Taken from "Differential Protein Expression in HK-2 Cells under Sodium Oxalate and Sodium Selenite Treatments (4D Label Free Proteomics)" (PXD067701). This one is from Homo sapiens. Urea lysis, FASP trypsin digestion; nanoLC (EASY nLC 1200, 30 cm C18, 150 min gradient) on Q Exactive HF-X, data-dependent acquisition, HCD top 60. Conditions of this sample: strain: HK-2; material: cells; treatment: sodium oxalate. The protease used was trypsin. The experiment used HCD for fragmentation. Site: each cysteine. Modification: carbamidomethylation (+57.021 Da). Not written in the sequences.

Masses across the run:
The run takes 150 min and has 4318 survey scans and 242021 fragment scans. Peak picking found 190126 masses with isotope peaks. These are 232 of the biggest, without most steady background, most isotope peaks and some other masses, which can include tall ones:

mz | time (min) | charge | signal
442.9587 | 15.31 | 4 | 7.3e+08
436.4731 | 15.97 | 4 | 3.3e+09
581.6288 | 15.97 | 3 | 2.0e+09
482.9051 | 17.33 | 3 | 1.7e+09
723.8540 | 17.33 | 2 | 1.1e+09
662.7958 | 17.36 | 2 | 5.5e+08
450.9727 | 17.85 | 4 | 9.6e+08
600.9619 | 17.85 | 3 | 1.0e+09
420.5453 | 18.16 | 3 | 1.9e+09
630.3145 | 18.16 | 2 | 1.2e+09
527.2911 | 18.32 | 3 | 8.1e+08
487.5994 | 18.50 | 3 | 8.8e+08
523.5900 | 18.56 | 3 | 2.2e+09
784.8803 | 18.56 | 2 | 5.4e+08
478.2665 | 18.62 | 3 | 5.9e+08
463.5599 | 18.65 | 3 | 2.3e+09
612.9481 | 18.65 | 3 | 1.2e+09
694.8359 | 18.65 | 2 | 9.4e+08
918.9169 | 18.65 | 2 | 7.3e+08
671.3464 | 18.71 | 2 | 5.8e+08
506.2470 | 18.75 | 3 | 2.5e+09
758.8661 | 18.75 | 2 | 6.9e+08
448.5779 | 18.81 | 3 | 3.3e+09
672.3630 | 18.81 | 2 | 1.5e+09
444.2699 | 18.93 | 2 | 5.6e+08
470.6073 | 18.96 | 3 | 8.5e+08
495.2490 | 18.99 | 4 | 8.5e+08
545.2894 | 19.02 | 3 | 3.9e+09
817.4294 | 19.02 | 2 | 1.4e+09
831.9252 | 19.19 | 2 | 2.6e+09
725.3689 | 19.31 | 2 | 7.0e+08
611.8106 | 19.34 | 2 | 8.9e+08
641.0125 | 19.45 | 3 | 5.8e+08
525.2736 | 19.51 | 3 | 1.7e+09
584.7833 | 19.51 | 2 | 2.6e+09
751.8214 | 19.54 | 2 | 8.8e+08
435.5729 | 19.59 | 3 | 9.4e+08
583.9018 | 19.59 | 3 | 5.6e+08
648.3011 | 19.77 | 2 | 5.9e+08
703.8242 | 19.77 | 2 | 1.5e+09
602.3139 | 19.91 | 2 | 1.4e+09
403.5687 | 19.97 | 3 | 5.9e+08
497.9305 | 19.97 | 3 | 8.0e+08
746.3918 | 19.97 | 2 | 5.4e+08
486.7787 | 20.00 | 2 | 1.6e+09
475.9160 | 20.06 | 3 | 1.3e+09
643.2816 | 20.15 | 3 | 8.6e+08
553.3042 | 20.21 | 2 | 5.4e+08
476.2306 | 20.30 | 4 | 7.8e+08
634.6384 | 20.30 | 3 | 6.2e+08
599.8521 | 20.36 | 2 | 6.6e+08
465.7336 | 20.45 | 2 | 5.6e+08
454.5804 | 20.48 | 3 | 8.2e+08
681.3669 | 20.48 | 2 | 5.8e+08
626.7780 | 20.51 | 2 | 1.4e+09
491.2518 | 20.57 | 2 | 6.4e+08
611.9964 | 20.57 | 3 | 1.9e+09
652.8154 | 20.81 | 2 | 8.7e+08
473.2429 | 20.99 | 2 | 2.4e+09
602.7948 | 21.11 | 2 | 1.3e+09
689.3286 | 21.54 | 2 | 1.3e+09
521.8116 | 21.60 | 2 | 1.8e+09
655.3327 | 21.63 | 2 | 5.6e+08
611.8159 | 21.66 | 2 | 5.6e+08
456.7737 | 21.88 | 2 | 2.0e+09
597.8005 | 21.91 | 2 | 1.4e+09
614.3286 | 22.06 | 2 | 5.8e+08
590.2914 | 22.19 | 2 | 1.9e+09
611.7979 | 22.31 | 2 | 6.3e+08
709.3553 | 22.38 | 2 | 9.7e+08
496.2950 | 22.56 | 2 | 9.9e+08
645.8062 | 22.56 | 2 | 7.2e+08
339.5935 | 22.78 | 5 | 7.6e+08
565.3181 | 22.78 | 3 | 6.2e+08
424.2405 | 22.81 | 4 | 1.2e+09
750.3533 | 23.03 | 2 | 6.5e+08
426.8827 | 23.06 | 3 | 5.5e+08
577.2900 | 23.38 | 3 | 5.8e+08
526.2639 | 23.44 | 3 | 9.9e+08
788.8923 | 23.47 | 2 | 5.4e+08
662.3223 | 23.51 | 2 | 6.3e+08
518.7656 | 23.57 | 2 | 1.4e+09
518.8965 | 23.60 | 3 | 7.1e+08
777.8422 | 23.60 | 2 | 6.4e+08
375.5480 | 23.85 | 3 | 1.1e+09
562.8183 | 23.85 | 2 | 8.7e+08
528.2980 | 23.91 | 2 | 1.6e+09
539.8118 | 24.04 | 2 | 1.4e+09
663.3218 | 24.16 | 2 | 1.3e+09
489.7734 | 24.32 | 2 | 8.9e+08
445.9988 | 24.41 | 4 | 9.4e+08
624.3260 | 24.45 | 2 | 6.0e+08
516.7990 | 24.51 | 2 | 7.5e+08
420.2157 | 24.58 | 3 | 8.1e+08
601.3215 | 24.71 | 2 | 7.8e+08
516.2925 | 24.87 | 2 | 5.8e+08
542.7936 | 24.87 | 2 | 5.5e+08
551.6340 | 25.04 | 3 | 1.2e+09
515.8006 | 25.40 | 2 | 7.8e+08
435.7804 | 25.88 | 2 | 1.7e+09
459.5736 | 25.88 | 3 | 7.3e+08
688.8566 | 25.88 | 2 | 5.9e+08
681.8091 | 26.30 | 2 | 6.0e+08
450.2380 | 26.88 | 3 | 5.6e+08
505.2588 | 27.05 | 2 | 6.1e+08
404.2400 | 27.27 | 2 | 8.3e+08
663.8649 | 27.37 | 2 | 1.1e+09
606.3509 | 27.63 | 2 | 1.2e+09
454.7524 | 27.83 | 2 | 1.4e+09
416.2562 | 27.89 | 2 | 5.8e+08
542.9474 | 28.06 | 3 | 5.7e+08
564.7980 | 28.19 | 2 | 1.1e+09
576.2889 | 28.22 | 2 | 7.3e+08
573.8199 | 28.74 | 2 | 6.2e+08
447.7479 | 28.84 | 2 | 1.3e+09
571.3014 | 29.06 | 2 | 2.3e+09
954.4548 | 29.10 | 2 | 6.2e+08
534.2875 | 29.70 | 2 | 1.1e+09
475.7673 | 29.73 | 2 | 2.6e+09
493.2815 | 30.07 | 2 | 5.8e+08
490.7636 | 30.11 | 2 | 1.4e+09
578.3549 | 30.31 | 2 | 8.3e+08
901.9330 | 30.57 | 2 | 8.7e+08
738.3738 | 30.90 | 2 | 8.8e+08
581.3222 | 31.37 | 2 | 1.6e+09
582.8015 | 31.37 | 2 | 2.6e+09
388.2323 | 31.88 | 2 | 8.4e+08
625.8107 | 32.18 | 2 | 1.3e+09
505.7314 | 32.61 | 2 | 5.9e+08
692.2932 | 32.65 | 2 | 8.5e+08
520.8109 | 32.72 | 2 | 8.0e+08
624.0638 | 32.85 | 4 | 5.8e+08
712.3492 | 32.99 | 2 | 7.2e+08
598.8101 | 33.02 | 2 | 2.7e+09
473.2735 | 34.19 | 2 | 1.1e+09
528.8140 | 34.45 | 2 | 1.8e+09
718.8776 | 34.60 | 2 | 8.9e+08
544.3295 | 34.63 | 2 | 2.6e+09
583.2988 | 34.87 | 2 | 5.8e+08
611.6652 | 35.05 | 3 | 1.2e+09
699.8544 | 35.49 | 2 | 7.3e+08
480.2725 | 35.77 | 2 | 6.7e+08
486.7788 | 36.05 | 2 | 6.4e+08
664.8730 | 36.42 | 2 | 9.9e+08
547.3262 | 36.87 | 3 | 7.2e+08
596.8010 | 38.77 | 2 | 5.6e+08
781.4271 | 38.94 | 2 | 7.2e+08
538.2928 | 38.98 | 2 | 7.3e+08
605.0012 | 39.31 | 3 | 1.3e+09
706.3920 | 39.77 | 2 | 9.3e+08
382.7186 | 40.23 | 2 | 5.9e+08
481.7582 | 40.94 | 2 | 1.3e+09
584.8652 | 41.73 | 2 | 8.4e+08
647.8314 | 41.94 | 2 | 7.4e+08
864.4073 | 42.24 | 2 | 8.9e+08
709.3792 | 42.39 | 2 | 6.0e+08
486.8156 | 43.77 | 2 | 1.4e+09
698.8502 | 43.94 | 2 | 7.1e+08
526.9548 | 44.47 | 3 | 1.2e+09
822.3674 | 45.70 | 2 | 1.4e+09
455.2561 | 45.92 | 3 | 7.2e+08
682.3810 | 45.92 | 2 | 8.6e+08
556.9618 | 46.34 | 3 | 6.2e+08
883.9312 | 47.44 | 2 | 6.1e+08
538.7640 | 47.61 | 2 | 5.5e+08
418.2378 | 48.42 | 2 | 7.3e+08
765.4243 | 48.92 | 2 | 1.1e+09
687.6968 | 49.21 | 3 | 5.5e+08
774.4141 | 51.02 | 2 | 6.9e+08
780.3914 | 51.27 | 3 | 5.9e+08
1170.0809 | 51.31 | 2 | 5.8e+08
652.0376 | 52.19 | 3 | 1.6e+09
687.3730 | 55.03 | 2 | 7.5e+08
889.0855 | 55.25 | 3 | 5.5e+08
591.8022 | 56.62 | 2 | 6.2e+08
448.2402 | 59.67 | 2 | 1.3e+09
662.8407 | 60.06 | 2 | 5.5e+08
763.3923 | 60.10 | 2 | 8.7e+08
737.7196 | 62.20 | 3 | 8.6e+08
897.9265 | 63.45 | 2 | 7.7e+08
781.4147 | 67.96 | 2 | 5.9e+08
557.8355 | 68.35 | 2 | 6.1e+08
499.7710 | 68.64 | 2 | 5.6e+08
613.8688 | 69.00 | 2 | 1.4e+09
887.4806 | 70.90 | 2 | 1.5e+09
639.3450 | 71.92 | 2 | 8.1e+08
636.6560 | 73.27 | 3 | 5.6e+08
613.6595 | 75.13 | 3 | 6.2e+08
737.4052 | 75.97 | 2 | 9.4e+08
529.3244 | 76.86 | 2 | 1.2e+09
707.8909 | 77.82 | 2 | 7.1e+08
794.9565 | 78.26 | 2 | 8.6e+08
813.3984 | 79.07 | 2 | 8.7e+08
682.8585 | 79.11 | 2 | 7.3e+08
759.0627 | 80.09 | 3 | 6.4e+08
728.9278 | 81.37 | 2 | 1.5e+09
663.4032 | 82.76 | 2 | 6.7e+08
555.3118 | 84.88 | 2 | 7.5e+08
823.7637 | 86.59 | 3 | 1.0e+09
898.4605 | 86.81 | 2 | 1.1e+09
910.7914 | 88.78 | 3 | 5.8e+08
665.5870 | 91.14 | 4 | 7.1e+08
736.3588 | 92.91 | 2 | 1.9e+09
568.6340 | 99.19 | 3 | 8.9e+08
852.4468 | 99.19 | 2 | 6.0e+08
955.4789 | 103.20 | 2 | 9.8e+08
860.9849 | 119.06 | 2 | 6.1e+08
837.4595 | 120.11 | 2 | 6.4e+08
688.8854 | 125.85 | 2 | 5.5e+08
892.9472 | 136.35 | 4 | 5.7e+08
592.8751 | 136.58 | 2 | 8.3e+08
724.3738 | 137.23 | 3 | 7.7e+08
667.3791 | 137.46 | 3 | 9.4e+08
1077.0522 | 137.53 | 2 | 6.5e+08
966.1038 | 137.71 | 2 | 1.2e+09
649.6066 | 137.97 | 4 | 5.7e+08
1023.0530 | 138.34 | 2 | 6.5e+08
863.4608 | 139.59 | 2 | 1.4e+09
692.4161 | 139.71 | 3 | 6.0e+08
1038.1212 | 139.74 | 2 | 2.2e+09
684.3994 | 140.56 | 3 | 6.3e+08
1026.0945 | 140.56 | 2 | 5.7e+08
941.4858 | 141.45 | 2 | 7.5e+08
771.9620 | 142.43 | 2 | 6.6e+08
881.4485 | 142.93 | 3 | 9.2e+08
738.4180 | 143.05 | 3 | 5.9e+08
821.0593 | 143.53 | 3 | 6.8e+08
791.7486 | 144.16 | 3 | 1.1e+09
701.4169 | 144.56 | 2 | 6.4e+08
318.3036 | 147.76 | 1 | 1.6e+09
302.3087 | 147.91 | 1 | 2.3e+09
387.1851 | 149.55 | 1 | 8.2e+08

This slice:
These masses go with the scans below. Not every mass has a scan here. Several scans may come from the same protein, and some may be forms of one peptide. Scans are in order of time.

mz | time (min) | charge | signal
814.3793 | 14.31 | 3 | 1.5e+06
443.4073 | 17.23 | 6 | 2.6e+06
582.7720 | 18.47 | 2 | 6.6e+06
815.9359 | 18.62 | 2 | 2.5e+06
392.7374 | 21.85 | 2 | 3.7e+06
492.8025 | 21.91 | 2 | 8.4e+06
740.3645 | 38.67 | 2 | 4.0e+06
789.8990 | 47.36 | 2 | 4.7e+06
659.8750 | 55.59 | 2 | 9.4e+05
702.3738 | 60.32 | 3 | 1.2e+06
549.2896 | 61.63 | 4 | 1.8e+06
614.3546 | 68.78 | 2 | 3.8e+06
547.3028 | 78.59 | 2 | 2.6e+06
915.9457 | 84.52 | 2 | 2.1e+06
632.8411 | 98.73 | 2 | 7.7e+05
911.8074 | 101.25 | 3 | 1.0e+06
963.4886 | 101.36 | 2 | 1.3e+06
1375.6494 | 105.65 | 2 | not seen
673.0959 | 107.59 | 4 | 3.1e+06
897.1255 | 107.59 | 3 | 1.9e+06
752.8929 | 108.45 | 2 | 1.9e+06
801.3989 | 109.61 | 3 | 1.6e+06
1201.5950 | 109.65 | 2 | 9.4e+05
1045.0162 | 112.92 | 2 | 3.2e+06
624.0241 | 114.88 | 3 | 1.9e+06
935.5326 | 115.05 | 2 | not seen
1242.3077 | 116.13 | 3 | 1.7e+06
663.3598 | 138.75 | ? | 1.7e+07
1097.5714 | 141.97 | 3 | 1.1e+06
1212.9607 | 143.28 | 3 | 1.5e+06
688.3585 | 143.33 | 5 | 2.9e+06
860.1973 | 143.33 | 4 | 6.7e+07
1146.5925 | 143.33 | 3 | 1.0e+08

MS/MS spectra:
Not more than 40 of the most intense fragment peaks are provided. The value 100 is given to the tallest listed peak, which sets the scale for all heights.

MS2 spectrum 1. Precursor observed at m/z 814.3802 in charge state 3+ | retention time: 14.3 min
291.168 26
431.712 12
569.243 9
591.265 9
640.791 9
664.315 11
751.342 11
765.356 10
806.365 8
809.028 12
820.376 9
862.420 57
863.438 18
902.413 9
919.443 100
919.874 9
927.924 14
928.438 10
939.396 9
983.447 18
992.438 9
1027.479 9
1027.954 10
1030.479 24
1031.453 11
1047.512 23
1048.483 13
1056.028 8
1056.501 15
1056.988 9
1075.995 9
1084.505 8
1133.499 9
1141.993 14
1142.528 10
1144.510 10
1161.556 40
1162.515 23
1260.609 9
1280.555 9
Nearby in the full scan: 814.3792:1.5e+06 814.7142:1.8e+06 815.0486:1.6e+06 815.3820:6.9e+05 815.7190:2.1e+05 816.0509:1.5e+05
Interpreted peaks: 291.168 [y3], 431.712 [y8++], 569.243 [b7-H2O], 640.791 [b13++], 664.315 [y6], 765.356 [y7], 820.376 [y15++], 862.420 [y8], 902.413 [y9-NH3], 919.443 [y9], 927.924 [y17++], 939.396 [b10], 983.447 [y18-NH3++], 1027.479 [y19++], 1030.479 [y10-NH3], 1047.512 [y10], 1075.995 [y21-NH3++], 1084.505 [y21++], 1133.499 [y22-NH3++], 1141.993 [y22++], 1144.510 [y11-NH3], 1161.556 [y11], 1260.609 [y12], 1280.555 [b13]
Best hit: TGN[Deamidated]GGAQSQHQNVNQGPTCNVGSK
Probability: 95%

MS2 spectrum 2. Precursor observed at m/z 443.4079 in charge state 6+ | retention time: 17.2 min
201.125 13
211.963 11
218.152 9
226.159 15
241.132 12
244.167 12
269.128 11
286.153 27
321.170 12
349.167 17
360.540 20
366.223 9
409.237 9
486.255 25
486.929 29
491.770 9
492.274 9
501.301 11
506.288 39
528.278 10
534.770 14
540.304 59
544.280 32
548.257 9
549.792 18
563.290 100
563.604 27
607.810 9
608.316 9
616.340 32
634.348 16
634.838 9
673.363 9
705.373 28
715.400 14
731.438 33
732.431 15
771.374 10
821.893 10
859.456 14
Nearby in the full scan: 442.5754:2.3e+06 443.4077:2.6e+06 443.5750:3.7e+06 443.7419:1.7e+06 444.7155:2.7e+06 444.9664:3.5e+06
Interpreted peaks: 244.167 [y2], 486.255 [b4-H2O], 501.301 [y5], 616.340 [y6], 715.400 [y7]
Best hit: FKMPSFGM[Oxidation]LSPGKSIEVSVDVSAPK with an M+1 precursor
Probability: 15%
Other contenders: FKMPSFGMLSP[Oxidation]GKSIEVSVDVSAPK with an M+1 precursor (confidence 10%); FKM[Oxidation]PSFGMLSPGKSIEVSVDVSAPK with an M+1 precursor (confidence 10%); something unlisted (confidence 65%)
The doubt is over which residue is modified.

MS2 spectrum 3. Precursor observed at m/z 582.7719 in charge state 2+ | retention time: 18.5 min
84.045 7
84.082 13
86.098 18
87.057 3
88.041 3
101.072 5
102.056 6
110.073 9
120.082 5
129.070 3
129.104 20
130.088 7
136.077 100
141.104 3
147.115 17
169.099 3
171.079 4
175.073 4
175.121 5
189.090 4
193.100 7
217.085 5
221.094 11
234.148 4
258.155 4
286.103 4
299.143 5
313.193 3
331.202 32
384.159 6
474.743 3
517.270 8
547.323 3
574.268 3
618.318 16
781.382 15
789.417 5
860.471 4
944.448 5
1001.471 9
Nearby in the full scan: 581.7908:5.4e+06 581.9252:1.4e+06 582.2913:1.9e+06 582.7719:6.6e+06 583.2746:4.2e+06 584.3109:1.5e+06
Interpreted peaks: 84.045 [immonium E-H2O], 84.082 [immonium K-NH3], 102.056 [immonium E], 129.104 [y1-H2O], 130.088 [y1-NH3], 136.077 [immonium Y], 147.115 [y1], 193.100 [a2], 221.094 [b2], 234.148 [y2], 313.193 [y3-H2O], 331.202 [y3], 384.159 [b3], 517.270 [y5], 618.318 [y6], 781.382 [y7], 944.448 [y8], 1001.471 [y9]
Best hit: YGYYTGEPSK
Probability: 99%

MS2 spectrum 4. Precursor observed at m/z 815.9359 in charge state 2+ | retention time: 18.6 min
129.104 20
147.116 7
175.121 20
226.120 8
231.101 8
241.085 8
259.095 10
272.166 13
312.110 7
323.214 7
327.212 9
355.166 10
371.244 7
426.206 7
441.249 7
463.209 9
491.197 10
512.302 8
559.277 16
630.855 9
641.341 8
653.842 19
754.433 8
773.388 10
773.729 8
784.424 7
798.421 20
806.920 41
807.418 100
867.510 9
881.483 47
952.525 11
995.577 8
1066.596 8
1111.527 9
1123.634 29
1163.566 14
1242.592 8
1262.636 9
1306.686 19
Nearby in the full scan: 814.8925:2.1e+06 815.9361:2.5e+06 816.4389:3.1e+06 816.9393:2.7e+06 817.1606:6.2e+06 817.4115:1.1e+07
Interpreted peaks: 175.121 [y1], 231.101 [internal ET], 491.197 [b5-NH3], 512.302 [y4], 630.855 [y11++], 641.341 [y5], 754.433 [y6], 806.920 [precursor-H2O++], 807.418 [precursor-NH3++], 867.510 [y7], 995.577 [y8], 1066.596 [y9], 1123.634 [y10]
Best hit: QGQGHGAQLLETVHR
Probability: 99%

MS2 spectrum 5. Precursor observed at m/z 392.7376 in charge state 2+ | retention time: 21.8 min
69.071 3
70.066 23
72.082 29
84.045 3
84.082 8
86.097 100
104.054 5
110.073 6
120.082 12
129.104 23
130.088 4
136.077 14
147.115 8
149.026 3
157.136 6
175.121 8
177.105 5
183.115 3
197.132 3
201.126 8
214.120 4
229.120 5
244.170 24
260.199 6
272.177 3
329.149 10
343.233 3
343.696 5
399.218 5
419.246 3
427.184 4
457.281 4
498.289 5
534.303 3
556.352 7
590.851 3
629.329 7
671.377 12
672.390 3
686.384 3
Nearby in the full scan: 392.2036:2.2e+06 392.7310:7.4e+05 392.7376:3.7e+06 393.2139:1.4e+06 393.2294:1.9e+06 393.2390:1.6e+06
Interpreted peaks: 70.066 [immonium P], 72.082 [immonium V], 84.082 [immonium K-NH3], 86.097 [immonium L/I], 129.104 [y1-H2O], 130.088 [y1-NH3], 147.115 [y1], 197.132 [internal VP], 201.126 [a2], 214.120 [internal VN], 229.120 [b2], 244.170 [y2], 329.149 [internal DVN], 343.233 [y3], 457.281 [y4], 556.352 [y5], 671.377 [y6]
Best hit: IDVNVPK
Probability: 99%

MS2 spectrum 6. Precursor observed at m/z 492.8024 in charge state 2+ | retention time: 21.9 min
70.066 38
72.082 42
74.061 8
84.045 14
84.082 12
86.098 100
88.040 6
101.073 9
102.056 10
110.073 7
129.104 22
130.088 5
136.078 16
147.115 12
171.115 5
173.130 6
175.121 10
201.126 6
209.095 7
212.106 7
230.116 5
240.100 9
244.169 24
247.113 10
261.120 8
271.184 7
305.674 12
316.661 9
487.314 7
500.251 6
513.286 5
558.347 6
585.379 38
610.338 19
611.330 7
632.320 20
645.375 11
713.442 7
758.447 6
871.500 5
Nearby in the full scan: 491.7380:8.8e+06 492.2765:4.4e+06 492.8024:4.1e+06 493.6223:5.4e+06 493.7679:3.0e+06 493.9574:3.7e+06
Interpreted peaks: 70.066 [immonium P], 72.082 [immonium V], 74.061 [immonium T], 84.045 [immonium Q-NH3], 86.098 [immonium L/I], 101.073 [immonium Q], 171.115 [b2], 173.130 [internal TV-CO], 175.121 [y1], 201.126 [internal TV], 212.106 [internal TQ-H2O], 230.116 [internal TQ], 244.169 [a3], 585.379 [y5], 713.442 [y6]
Best hit: LGTQPTVLR
Probability: 85%
Other contenders: something unlisted (confidence 15%)

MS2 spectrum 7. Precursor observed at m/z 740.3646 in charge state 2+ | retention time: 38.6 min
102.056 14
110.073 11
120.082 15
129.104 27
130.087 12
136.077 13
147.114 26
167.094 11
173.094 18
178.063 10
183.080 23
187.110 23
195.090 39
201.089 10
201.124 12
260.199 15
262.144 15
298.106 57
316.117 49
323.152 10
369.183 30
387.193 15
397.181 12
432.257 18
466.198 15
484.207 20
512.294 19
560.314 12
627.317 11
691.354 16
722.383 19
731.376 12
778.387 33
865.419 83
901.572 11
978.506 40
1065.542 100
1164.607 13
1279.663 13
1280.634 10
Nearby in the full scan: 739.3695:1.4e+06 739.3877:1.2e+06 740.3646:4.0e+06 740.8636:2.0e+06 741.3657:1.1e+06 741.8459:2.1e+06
Interpreted peaks: 102.056 [a1], 129.104 [y1-H2O], 130.087 [y1-NH3], 147.114 [y1], 173.094 [a2], 183.080 [b2-H2O], 187.110 [internal VS], 201.089 [b2], 201.124 [internal SL], 260.199 [y2], 298.106 [b3-H2O], 316.117 [b3], 397.181 [b4-H2O], 484.207 [b5-H2O], 560.314 [y5], 691.354 [y6], 778.387 [y7], 865.419 [y8], 978.506 [y9], 1065.542 [y10], 1164.607 [y11]
Best hit: EADVSLSSMQGDLK
Probability: 99%

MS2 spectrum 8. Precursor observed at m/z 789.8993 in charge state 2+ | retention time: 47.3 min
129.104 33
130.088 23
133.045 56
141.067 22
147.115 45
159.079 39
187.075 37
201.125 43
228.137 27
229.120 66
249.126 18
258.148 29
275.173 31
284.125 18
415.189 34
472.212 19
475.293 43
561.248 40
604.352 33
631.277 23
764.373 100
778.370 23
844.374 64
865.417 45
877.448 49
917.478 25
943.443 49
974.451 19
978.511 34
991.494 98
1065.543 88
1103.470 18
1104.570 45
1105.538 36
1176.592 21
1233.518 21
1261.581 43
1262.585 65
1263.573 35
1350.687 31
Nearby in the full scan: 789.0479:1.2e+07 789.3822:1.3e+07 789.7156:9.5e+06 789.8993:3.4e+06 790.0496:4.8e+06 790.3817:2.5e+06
Against scan 7, this peptide measures about 99.07 Da heavier. The peaks in common include that scan's y1, y7, y8, y9 and y10. Shifted by that mass: scan 7's b3 to 415.189 (b4 here).
Interpreted peaks: 129.104 [y1-H2O], 130.088 [y1-NH3], 147.115 [y1], 201.125 [a2], 229.120 [b2], 415.189 [b4], 778.370 [y7], 865.417 [y8], 978.511 [y9], 1065.543 [y10], 1262.585 [y12-NH3], 1350.687 [y13]
Best hit: VEADVSLSSMQGDLK
Probability: 99%
Looks chimeric with: GEMSRPGEVCSALNLCESLQK [z=3] - 187.075 [b2], 275.173 [y2], 475.293 [y4], 764.373 [y6], 844.374 [b8], 943.443 [b9], 1103.470 [b10]

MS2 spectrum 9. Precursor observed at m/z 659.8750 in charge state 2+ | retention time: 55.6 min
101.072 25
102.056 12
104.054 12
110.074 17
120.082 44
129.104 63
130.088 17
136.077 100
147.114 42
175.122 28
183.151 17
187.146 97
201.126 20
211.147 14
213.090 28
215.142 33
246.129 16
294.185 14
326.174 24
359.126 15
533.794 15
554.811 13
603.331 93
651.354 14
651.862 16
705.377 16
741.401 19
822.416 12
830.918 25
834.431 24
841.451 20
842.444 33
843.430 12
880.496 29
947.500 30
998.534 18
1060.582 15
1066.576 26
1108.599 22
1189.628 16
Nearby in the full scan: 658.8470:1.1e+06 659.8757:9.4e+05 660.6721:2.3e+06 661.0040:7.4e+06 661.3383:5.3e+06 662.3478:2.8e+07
Interpreted peaks: 102.056 [immonium E], 120.082 [immonium F], 129.104 [y1-H2O], 130.088 [y1-NH3], 147.114 [y1], 183.151 [a2], 211.147 [b2], 294.185 [y2], 326.174 [b3], 603.331 [y10++], 651.354 [precursor-NH3++], 880.496 [y7], 1108.599 [y9]
Best hit: LPDITKDELFK
Probability: 99%

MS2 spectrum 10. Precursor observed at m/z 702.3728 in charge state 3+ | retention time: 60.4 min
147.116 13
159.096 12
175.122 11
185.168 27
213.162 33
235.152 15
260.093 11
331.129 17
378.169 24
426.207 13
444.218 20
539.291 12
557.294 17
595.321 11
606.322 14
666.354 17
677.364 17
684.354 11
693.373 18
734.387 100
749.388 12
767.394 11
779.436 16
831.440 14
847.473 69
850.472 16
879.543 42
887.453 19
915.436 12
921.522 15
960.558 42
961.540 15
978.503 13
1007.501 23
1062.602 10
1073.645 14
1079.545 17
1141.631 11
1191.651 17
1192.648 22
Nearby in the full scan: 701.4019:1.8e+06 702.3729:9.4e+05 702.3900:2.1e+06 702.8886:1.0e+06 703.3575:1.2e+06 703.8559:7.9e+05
Interpreted peaks: 175.122 [y1], 734.387 [y6], 847.473 [y7], 1007.501 [y8]
Best hit: VQLKQEDGSLCLVQ[Deamidated]FPSR
Probability: 50%
Other contenders: GAAAMREEVRQLMCLLTR (confidence 10%); something unlisted (confidence 40%)
The evidence is split between these peptides.

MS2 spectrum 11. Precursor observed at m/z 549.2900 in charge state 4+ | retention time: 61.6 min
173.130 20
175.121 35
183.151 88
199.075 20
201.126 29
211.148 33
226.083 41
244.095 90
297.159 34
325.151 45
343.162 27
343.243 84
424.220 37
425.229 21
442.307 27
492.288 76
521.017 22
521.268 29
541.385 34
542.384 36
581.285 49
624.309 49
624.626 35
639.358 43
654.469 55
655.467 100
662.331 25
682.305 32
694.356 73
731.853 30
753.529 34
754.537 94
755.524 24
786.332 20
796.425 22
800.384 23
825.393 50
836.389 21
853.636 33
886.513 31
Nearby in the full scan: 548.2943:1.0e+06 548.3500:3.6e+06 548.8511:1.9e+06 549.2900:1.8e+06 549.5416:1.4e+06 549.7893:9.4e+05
Interpreted peaks: 175.121 [y1], 183.151 [a2], 211.148 [b2], 521.017 [y19++++], 521.268 [y19++++ isotope], 581.285 [y5], 624.309 [y17+++], 682.305 [y12++], 694.356 [y6], 731.853 [y13++], 800.384 [y14++], 825.393 [y7]
Best hit: LPITVAHVDGQTHMLFGSDR
Probability: 90%

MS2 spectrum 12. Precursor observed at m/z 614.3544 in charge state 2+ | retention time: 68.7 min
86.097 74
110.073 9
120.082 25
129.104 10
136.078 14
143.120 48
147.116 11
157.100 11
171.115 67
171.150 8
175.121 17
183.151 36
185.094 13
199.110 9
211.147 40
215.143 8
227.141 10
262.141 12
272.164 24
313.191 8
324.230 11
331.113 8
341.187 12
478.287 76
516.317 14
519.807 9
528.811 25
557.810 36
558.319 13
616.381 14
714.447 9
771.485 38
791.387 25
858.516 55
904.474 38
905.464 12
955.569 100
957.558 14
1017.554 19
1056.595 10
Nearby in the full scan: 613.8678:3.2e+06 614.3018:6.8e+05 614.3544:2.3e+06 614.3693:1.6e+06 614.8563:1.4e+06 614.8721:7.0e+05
Interpreted peaks: 86.097 [immonium L/I], 129.104 [y1-H2O], 147.116 [y1], 183.151 [a2], 211.147 [b2], 262.141 [y2], 324.230 [b3], 557.810 [y10++], 791.387 [y7], 904.474 [y8], 1017.554 [y9]
Best hit: IPLISDDIVDK
Probability: 99%

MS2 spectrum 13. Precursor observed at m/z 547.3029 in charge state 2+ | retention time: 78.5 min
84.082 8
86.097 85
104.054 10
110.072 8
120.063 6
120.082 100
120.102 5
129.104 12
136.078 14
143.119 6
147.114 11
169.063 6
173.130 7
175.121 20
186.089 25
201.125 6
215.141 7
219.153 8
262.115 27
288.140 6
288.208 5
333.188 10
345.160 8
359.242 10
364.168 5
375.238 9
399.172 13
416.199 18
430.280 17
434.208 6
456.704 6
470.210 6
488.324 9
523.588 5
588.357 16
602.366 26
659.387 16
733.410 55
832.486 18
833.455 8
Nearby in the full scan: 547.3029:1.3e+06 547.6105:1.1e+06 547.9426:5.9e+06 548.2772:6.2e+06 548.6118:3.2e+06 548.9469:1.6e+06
Interpreted peaks: 86.097 [immonium L/I], 104.054 [immonium M], 120.082 [immonium F], 173.130 [internal LS-CO], 175.121 [y1], 201.125 [internal LS], 345.160 [internal VMN], 375.238 [y3], 488.324 [y4], 602.366 [y5], 733.410 [y6], 832.486 [y7]
Best hit: GGFVMNILSR
Probability: 99%

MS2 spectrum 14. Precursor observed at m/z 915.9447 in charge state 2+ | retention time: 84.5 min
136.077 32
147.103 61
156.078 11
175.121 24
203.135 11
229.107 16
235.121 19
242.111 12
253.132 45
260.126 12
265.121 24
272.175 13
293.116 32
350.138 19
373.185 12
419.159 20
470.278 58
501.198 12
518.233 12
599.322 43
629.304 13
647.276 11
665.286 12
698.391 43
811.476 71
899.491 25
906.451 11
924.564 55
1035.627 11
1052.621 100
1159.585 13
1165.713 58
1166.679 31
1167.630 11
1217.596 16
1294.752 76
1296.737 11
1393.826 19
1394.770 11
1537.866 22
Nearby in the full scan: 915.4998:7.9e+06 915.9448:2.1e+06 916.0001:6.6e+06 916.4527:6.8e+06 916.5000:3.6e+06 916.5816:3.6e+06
Interpreted peaks: 175.121 [y1], 501.198 [b5], 1217.596 [y11]
Best hit: DAENAIQQMGGQWLGGR
Probability: 30%
Other contenders: something unlisted (confidence 70%)

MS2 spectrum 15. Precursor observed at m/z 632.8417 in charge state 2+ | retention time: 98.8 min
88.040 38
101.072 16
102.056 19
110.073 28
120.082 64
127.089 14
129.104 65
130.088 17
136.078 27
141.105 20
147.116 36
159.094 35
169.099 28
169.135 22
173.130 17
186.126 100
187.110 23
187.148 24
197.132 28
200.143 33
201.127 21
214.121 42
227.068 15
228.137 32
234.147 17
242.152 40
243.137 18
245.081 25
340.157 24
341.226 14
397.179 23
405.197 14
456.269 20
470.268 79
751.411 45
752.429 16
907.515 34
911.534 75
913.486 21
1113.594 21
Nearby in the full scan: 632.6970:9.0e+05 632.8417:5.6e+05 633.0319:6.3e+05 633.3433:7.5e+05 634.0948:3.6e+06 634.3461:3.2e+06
Interpreted peaks: 88.040 [immonium D], 102.056 [a1], 120.082 [immonium F], 129.104 [y1-H2O], 130.088 [y1-NH3], 147.116 [y1], 159.094 [immonium W], 227.068 [b2-H2O], 228.137 [internal GVA], 234.147 [y2], 245.081 [b2], 340.157 [b3-H2O], 397.179 [b4-H2O], 405.197 [internal AFW], 751.411 [y6], 907.515 [y8]
Best hit: EDLGVAFWISK
Probability: 99%

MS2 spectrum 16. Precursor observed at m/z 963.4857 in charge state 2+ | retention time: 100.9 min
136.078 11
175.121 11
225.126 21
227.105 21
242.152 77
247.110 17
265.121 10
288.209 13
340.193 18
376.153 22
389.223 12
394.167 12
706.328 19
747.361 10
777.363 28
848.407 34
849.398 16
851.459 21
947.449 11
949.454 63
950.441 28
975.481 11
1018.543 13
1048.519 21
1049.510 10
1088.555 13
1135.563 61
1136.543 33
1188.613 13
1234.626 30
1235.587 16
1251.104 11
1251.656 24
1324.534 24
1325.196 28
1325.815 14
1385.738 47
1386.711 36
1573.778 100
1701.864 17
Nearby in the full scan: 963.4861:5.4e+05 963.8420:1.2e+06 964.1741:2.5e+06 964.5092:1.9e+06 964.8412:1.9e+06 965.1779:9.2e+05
Interpreted peaks: 136.078 [immonium Y], 247.110 [b2-H2O], 265.121 [b2], 376.153 [b3-H2O], 394.167 [b3], 747.361 [y7], 975.481 [y9], 1048.519 [b9-H2O], 1088.555 [y10], 1385.738 [y13]
Best hit: YTEFPTVLDITAEDPSK
Probability: 90%

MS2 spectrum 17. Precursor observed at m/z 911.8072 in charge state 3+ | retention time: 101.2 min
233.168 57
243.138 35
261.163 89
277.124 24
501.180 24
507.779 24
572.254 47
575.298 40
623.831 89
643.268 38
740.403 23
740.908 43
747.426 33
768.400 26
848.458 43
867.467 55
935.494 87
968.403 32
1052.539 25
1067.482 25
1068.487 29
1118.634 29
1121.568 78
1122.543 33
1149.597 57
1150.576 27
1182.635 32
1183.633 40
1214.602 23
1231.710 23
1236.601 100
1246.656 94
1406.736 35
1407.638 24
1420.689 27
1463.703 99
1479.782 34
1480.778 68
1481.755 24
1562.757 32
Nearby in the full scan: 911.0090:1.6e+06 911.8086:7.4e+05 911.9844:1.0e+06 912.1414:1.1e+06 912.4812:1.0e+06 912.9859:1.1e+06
Interpreted peaks: 575.298 [y10++], 623.831 [y11++], 740.403 [a8], 768.400 [b8], 867.467 [b9], 1052.539 [y9], 1149.597 [y10], 1214.602 [b12], 1246.656 [y11], 1420.689 [y13]
Best hit: VPSQADVAVFEAVSSPPPADLCHALR
Probability: 90%

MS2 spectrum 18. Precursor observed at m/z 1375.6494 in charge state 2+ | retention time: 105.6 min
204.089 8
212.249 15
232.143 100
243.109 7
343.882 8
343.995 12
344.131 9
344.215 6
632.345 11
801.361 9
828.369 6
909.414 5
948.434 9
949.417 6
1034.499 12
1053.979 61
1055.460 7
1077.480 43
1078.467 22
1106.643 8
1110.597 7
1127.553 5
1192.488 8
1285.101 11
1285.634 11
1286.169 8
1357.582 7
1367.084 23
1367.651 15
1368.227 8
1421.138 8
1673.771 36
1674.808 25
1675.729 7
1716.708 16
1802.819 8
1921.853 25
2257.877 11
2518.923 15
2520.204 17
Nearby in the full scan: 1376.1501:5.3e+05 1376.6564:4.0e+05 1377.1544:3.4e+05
Interpreted peaks: 232.143 [y2], 801.361 [y7], 948.434 [y8], 1034.499 [b9], 1053.979 [y18++], 1077.480 [y9], 1192.488 [y10], 1673.771 [b15], 1802.819 [b16]
Best hit: VGWSVDFSRPQLGEDEFSYGFDGR
Probability: 90%

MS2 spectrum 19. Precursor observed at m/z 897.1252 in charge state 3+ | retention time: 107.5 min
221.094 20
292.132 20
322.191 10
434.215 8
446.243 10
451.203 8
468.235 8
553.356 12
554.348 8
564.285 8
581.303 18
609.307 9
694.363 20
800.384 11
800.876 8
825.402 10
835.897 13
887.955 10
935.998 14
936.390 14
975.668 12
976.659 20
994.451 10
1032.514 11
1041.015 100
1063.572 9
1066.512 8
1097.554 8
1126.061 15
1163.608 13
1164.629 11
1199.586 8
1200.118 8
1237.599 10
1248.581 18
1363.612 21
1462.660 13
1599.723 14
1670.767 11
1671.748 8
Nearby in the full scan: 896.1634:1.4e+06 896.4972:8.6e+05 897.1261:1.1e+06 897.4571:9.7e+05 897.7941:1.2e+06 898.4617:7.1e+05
Compared with scan 11, the neutral mass is about 495.22 Da heavier. Shared peaks include that scan's y6, y7 and y14++.
Interpreted peaks: 221.094 [b2], 292.132 [b3], 609.307 [b6], 694.363 [y6], 800.384 [y14++], 825.402 [y7], 835.897 [y15++], 1032.514 [y19-NH3++], 1041.015 [y19++], 1097.554 [y20++], 1126.061 [y21++], 1199.586 [y22++], 1248.581 [y11], 1363.612 [y12], 1462.660 [y13], 1599.723 [y14], 1670.767 [y15]
Best hit: YGAFGLPITVAHVDGQTHMLFGSDR
Probability: 99%

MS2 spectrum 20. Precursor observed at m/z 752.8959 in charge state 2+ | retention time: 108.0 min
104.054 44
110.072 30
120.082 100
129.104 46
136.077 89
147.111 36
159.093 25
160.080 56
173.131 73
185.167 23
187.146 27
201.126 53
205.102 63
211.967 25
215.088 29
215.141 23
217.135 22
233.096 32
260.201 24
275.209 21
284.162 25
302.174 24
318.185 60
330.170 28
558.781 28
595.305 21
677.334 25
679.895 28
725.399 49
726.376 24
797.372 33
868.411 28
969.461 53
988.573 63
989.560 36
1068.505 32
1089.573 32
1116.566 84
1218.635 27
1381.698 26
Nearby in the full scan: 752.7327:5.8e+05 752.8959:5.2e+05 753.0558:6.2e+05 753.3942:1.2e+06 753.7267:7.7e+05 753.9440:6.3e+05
Interpreted peaks: 104.054 [immonium M], 120.082 [immonium F], 129.104 [y1-H2O], 147.111 [y1], 159.093 [immonium W], 205.102 [b2], 318.185 [b3], 558.781 [y10++], 677.334 [y6], 1116.566 [y10]
Best hit: FGLAPGWVVNMADK
Probability: 80%
Other contenders: something unlisted (confidence 20%)

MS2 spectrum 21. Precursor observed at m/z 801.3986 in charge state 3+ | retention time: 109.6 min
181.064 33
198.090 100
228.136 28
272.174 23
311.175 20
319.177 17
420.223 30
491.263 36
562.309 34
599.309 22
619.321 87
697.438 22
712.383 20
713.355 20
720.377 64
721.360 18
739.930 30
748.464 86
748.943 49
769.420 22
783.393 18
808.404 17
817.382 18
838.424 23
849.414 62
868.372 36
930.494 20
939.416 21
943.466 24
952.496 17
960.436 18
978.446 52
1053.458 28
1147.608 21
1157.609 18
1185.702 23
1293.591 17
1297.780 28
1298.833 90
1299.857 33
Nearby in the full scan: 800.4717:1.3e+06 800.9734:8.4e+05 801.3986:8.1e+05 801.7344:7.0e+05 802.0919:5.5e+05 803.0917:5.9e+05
Interpreted peaks: 228.136 [b3], 319.177 [y3], 420.223 [y4], 491.263 [y5], 562.309 [y6], 599.309 [b6], 619.321 [y7], 712.383 [b7], 720.377 [y8], 769.420 [b8], 817.382 [y16++], 849.414 [y9], 960.436 [y10-H2O], 978.446 [y10], 1293.591 [y13]
Best hit: AGVLEELGPWGDSLEETGAATGSR
Probability: 99%

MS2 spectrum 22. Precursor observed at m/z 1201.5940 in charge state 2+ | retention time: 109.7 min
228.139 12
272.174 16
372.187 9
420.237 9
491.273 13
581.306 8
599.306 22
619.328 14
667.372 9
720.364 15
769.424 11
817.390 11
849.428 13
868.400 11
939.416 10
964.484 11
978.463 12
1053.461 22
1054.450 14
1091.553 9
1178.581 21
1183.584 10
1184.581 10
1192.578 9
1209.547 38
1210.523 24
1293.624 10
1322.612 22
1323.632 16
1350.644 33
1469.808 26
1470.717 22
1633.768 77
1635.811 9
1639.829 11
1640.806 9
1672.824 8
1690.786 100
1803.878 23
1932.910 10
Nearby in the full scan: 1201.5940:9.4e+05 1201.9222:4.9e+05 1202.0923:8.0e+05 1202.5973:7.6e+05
Same neutral mass as scan 21, in a different charge state and at about the same time. Recurring here: that scan's b6, b8, y5, y7, y8, y9, y10 and y16++.
Interpreted peaks: 228.139 [b3], 491.273 [y5], 581.306 [b6-H2O], 599.306 [b6], 619.328 [y7], 720.364 [y8], 769.424 [b8], 817.390 [y16++], 849.428 [y9], 978.463 [y10], 1091.553 [y11], 1178.581 [y12], 1192.578 [precursor-H2O++], 1293.624 [b13-H2O], 1350.644 [y14], 1633.768 [y16], 1690.786 [y17], 1803.878 [y18], 1932.910 [y19]
Best hit: AGVLEELGPWGDSLEETGAATGSR
Probability: 90%

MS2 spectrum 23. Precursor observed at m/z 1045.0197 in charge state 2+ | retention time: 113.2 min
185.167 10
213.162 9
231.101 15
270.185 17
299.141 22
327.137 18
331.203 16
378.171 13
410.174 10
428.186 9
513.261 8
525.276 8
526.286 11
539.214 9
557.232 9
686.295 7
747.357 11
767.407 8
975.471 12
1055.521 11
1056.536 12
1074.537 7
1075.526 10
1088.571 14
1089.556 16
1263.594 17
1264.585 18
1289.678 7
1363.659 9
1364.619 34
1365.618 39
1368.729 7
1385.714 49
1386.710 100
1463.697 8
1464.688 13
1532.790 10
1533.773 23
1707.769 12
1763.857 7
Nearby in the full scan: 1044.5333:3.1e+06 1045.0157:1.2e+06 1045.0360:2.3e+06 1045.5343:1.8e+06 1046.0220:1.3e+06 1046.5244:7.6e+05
Against scan 16, this peptide measures about 163.07 Da heavier. Recurring here: that scan's y7, y9, y10 and y13. Shifted by that mass: scan 16's b2 to 428.186 (b3 here), b3 to 557.232 (b4 here).
Interpreted peaks: 299.141 [a2], 327.137 [b2], 331.203 [y3], 378.171 [internal TEF], 410.174 [b3-H2O], 428.186 [b3], 539.214 [b4-H2O], 557.232 [b4], 686.295 [b5-H2O], 747.357 [y7], 975.471 [y9], 1088.571 [y10], 1368.729 [y13-NH3], 1385.714 [y13], 1532.790 [y14]
Best hit: YYTEFPTVLDITAEDPSK
Probability: 90%

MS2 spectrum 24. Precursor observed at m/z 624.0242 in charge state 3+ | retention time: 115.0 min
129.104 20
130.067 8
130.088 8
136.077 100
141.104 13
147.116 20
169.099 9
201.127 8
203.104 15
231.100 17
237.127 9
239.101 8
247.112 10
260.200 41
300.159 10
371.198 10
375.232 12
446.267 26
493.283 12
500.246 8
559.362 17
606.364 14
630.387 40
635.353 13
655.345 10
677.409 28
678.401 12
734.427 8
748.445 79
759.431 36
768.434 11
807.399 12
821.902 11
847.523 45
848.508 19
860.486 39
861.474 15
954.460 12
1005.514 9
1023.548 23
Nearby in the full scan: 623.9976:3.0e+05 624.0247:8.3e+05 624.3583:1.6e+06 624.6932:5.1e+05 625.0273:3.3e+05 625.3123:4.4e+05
Interpreted peaks: 129.104 [y1-H2O], 130.088 [y1-NH3], 136.077 [immonium Y], 147.116 [y1], 203.104 [internal TE-CO], 231.100 [internal TE], 260.200 [y2], 300.159 [internal IAD], 371.198 [internal AIAD], 375.232 [y3], 446.267 [y4], 493.283 [b4], 606.364 [b5], 630.387 [y6], 677.409 [b6], 748.445 [b7], 759.431 [y7], 847.523 [b8], 860.486 [y8], 1023.548 [y9]
Best hit: LIHELAAVYTEAIADIK
Probability: 99%

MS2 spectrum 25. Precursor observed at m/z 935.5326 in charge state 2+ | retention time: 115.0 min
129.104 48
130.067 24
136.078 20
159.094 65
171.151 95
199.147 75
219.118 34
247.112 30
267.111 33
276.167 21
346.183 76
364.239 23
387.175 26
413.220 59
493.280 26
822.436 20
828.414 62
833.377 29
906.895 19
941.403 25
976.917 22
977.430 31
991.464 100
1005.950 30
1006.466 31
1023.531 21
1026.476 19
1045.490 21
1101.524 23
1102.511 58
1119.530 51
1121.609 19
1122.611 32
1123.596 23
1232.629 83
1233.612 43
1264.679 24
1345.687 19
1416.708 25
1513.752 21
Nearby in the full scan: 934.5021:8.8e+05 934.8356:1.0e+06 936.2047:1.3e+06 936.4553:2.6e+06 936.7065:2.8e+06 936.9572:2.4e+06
Interpreted peaks: 129.104 [y1-H2O], 136.078 [immonium Y], 364.239 [b3], 493.280 [b4], 822.436 [y15++], 1023.531 [y9], 1122.611 [y10], 1264.679 [y12]
Best hit: LIHELAAVYTEAIADIK
Probability: 90%

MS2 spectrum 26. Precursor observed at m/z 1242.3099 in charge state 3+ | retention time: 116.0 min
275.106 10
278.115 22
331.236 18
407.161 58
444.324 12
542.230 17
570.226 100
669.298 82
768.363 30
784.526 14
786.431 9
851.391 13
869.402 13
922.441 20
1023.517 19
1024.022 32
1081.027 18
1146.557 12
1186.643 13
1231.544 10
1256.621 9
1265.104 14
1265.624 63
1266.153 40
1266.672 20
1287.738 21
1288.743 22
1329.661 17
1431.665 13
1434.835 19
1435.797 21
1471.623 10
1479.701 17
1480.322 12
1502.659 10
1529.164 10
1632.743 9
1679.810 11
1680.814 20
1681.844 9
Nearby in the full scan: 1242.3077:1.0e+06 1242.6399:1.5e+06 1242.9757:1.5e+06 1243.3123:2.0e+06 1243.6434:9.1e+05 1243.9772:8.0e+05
Interpreted peaks: 331.236 [y3], 444.324 [y4], 784.526 [y7], 786.431 [y14++], 1023.517 [y19++], 1024.022 [y19++ isotope], 1287.738 [y12], 1288.743 [y12 isotope], 1632.743 [b30-NH3++], 1679.810 [b15], 1680.814 [b15 isotope]
Best hit: SYNYVVTAQK[Carbamyl]PTAVNGCVTGHFTSAEDLNLLIAK
Probability: 30%
Other contenders: something unlisted (confidence 70%)

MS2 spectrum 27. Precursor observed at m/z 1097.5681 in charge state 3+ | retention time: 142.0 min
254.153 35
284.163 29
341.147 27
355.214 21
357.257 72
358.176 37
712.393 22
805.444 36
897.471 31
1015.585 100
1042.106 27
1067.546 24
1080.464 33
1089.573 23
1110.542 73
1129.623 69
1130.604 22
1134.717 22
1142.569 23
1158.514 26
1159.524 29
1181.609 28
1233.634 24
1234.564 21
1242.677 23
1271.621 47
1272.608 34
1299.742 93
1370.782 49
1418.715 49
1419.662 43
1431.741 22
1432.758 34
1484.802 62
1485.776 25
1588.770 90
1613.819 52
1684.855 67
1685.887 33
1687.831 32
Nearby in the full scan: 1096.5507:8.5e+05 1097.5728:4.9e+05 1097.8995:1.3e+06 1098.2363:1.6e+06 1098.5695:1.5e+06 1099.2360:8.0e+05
Interpreted peaks: 341.147 [b4-NH3], 355.214 [y3], 358.176 [b4], 712.393 [b8], 1110.542 [b12-NH3], 1142.569 [y10], 1271.621 [y11], 1588.770 [y14], 1684.855 [b17-H2O], 1687.831 [y15]
Best hit: QSAAIGALQEASEAYLVGLFEDTNLCAIHAK
Probability: 60%
Other contenders: something unlisted (confidence 40%)

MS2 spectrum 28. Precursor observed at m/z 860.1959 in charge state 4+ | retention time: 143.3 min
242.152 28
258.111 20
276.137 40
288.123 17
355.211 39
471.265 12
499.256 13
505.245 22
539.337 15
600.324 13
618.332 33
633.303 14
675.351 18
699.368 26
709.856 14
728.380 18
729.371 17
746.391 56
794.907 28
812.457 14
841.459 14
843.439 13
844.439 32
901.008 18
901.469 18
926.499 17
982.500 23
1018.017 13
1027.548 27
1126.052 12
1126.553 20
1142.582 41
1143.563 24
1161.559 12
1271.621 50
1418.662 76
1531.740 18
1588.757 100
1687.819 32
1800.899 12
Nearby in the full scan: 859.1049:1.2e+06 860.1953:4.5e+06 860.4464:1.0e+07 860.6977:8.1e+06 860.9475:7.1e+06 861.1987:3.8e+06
Interpreted peaks: 242.152 [internal LQ], 258.111 [internal QE], 276.137 [b2], 288.123 [internal EAS], 355.211 [y3], 505.245 [b5], 539.337 [y5], 600.324 [b6-H2O], 618.332 [b6], 675.351 [b7], 699.368 [y6], 709.856 [y12++], 728.380 [b8-H2O], 729.371 [b8-NH3], 746.391 [b8], 794.907 [y14++], 812.457 [y7], 841.459 [b9-H2O], 844.439 [y15++], 926.499 [y8], 982.500 [y17++], 1018.017 [y18++], 1027.548 [y9], 1126.052 [y20++], 1126.553 [y20++ isotope], 1142.582 [y10], 1161.559 [y21++], 1271.621 [y11], 1418.662 [y12], 1531.740 [y13], 1588.757 [y14], 1687.819 [y15], 1800.899 [y16]
Best hit: FQSAAIGALQEASEAYLVGLFEDTNLCAIHAK
Probability: 99%

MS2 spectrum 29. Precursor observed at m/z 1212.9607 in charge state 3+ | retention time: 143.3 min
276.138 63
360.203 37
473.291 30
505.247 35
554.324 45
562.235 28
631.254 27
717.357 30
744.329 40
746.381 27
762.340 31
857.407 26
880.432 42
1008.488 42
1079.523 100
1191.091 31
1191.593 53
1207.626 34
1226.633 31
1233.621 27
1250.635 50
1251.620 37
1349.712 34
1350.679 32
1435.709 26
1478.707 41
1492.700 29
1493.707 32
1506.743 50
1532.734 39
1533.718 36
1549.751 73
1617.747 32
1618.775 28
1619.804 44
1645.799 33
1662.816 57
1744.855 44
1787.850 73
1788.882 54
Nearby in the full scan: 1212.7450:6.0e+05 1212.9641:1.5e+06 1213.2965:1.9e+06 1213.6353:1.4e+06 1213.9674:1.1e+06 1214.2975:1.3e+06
Interpreted peaks: 276.138 [b2], 505.247 [b5], 554.324 [y4], 746.381 [b8], 857.407 [y14-NH3++], 1226.633 [y10], 1787.850 [y15]
Best hit: FQSAAIGALQEASEAYLVGLFEDTNLCAIHAK[Carbamyl]R
Probability: 25%
Other contenders: something unlisted (confidence 75%)

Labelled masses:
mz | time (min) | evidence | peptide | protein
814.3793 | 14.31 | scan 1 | TGN[Deamidated]GGAQSQHQNVNQGPTCNVGSK | BCL9L
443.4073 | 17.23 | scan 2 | FKMPSFGM[Oxidation]LSPGKSIEVSVDVSAPK with an M+1 precursor (only a guess) | AHNAK2, if the peptide is right
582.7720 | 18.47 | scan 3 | YGYYTGEPSK | MGST3
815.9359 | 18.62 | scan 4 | QGQGHGAQLLETVHR | HAT1
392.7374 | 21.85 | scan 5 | IDVNVPK | AHNAK2
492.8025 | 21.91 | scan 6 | LGTQPTVLR | DDB1
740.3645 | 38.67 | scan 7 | EADVSLSSMQGDLK | AHNAK2
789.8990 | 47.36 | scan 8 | VEADVSLSSMQGDLK | AHNAK2
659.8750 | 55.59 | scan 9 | LPDITKDELFK | MRPL15
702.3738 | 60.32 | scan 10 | VQLKQEDGSLCLVQ[Deamidated]FPSR (only a guess) | SRP19, if the peptide is right
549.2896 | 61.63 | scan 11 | LPITVAHVDGQTHMLFGSDR | GSTK1
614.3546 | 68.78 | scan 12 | IPLISDDIVDK | POLR2C
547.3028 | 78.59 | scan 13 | GGFVMNILSR | SYMPK
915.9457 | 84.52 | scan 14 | DAENAIQQMGGQWLGGR (only a guess) | TIA1, if the peptide is right
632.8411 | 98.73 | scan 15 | EDLGVAFWISK | HNRNPUL2
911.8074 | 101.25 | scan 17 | VPSQADVAVFEAVSSPPPADLCHALR | EEF1B2
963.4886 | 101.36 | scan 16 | YTEFPTVLDITAEDPSK | HAT1
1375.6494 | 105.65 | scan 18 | VGWSVDFSRPQLGEDEFSYGFDGR | HNRNPUL2
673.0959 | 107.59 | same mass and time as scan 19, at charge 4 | YGAFGLPITVAHVDGQTHMLFGSDR | GSTK1
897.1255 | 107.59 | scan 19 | YGAFGLPITVAHVDGQTHMLFGSDR | GSTK1
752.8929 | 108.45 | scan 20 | FGLAPGWVVNMADK (uncertain) | MRPL15, if the peptide is right
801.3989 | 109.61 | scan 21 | AGVLEELGPWGDSLEETGAATGSR | AHNAK2
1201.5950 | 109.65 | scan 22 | AGVLEELGPWGDSLEETGAATGSR | AHNAK2
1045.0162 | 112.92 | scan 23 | YYTEFPTVLDITAEDPSK | HAT1
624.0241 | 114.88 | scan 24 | LIHELAAVYTEAIADIK | SYMPK
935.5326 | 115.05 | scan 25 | LIHELAAVYTEAIADIK | SYMPK
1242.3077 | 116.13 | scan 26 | SYNYVVTAQK[Carbamyl]PTAVNGCVTGHFTSAEDLNLLIAK (only a guess) | DDB1, if the peptide is right
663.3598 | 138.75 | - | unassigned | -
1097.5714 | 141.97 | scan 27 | QSAAIGALQEASEAYLVGLFEDTNLCAIHAK (uncertain) | H3-3A, if the peptide is right
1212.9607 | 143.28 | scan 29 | FQSAAIGALQEASEAYLVGLFEDTNLCAIHAK[Carbamyl]R (only a guess) | H3-3A, if the peptide is right
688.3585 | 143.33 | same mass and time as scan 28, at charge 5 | FQSAAIGALQEASEAYLVGLFEDTNLCAIHAK | H3-3A
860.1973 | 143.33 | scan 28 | FQSAAIGALQEASEAYLVGLFEDTNLCAIHAK | H3-3A
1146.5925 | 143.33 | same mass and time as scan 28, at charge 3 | FQSAAIGALQEASEAYLVGLFEDTNLCAIHAK | H3-3A

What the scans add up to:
- Scans 4, 16 and 23: 3 peptides of Histone acetyltransferase type B catalytic subunit (HAT1, O14929). These scans cover residues 248-280 of its 419 residues.
- Scans 5, 7, 8, 21 and 22: 4 peptides of Protein AHNAK2 (AHNAK2, Q8IVF2). These scans cover residues 353-376, 863-877 and 4401-4407 of its 5795 residues. Scan 2 may belong here too.
- Scans 11 and 19: 2 peptides of Glutathione S-transferase kappa 1 (GSTK1, Q9Y2Q3). These scans cover residues 178-202 of its 226 residues.
- Scans 13, 24 and 25: 2 peptides of Symplekin (SYMPK, Q92797). These scans cover residues 804-820 and 1013-1022 of its 1274 residues.
- Scans 15 and 18: 2 peptides of Heterogeneous nuclear ribonucleoprotein U-like protein 2 (HNRNPUL2, Q1KMD3). These scans cover residues 316-339 and 381-391 of its 747 residues.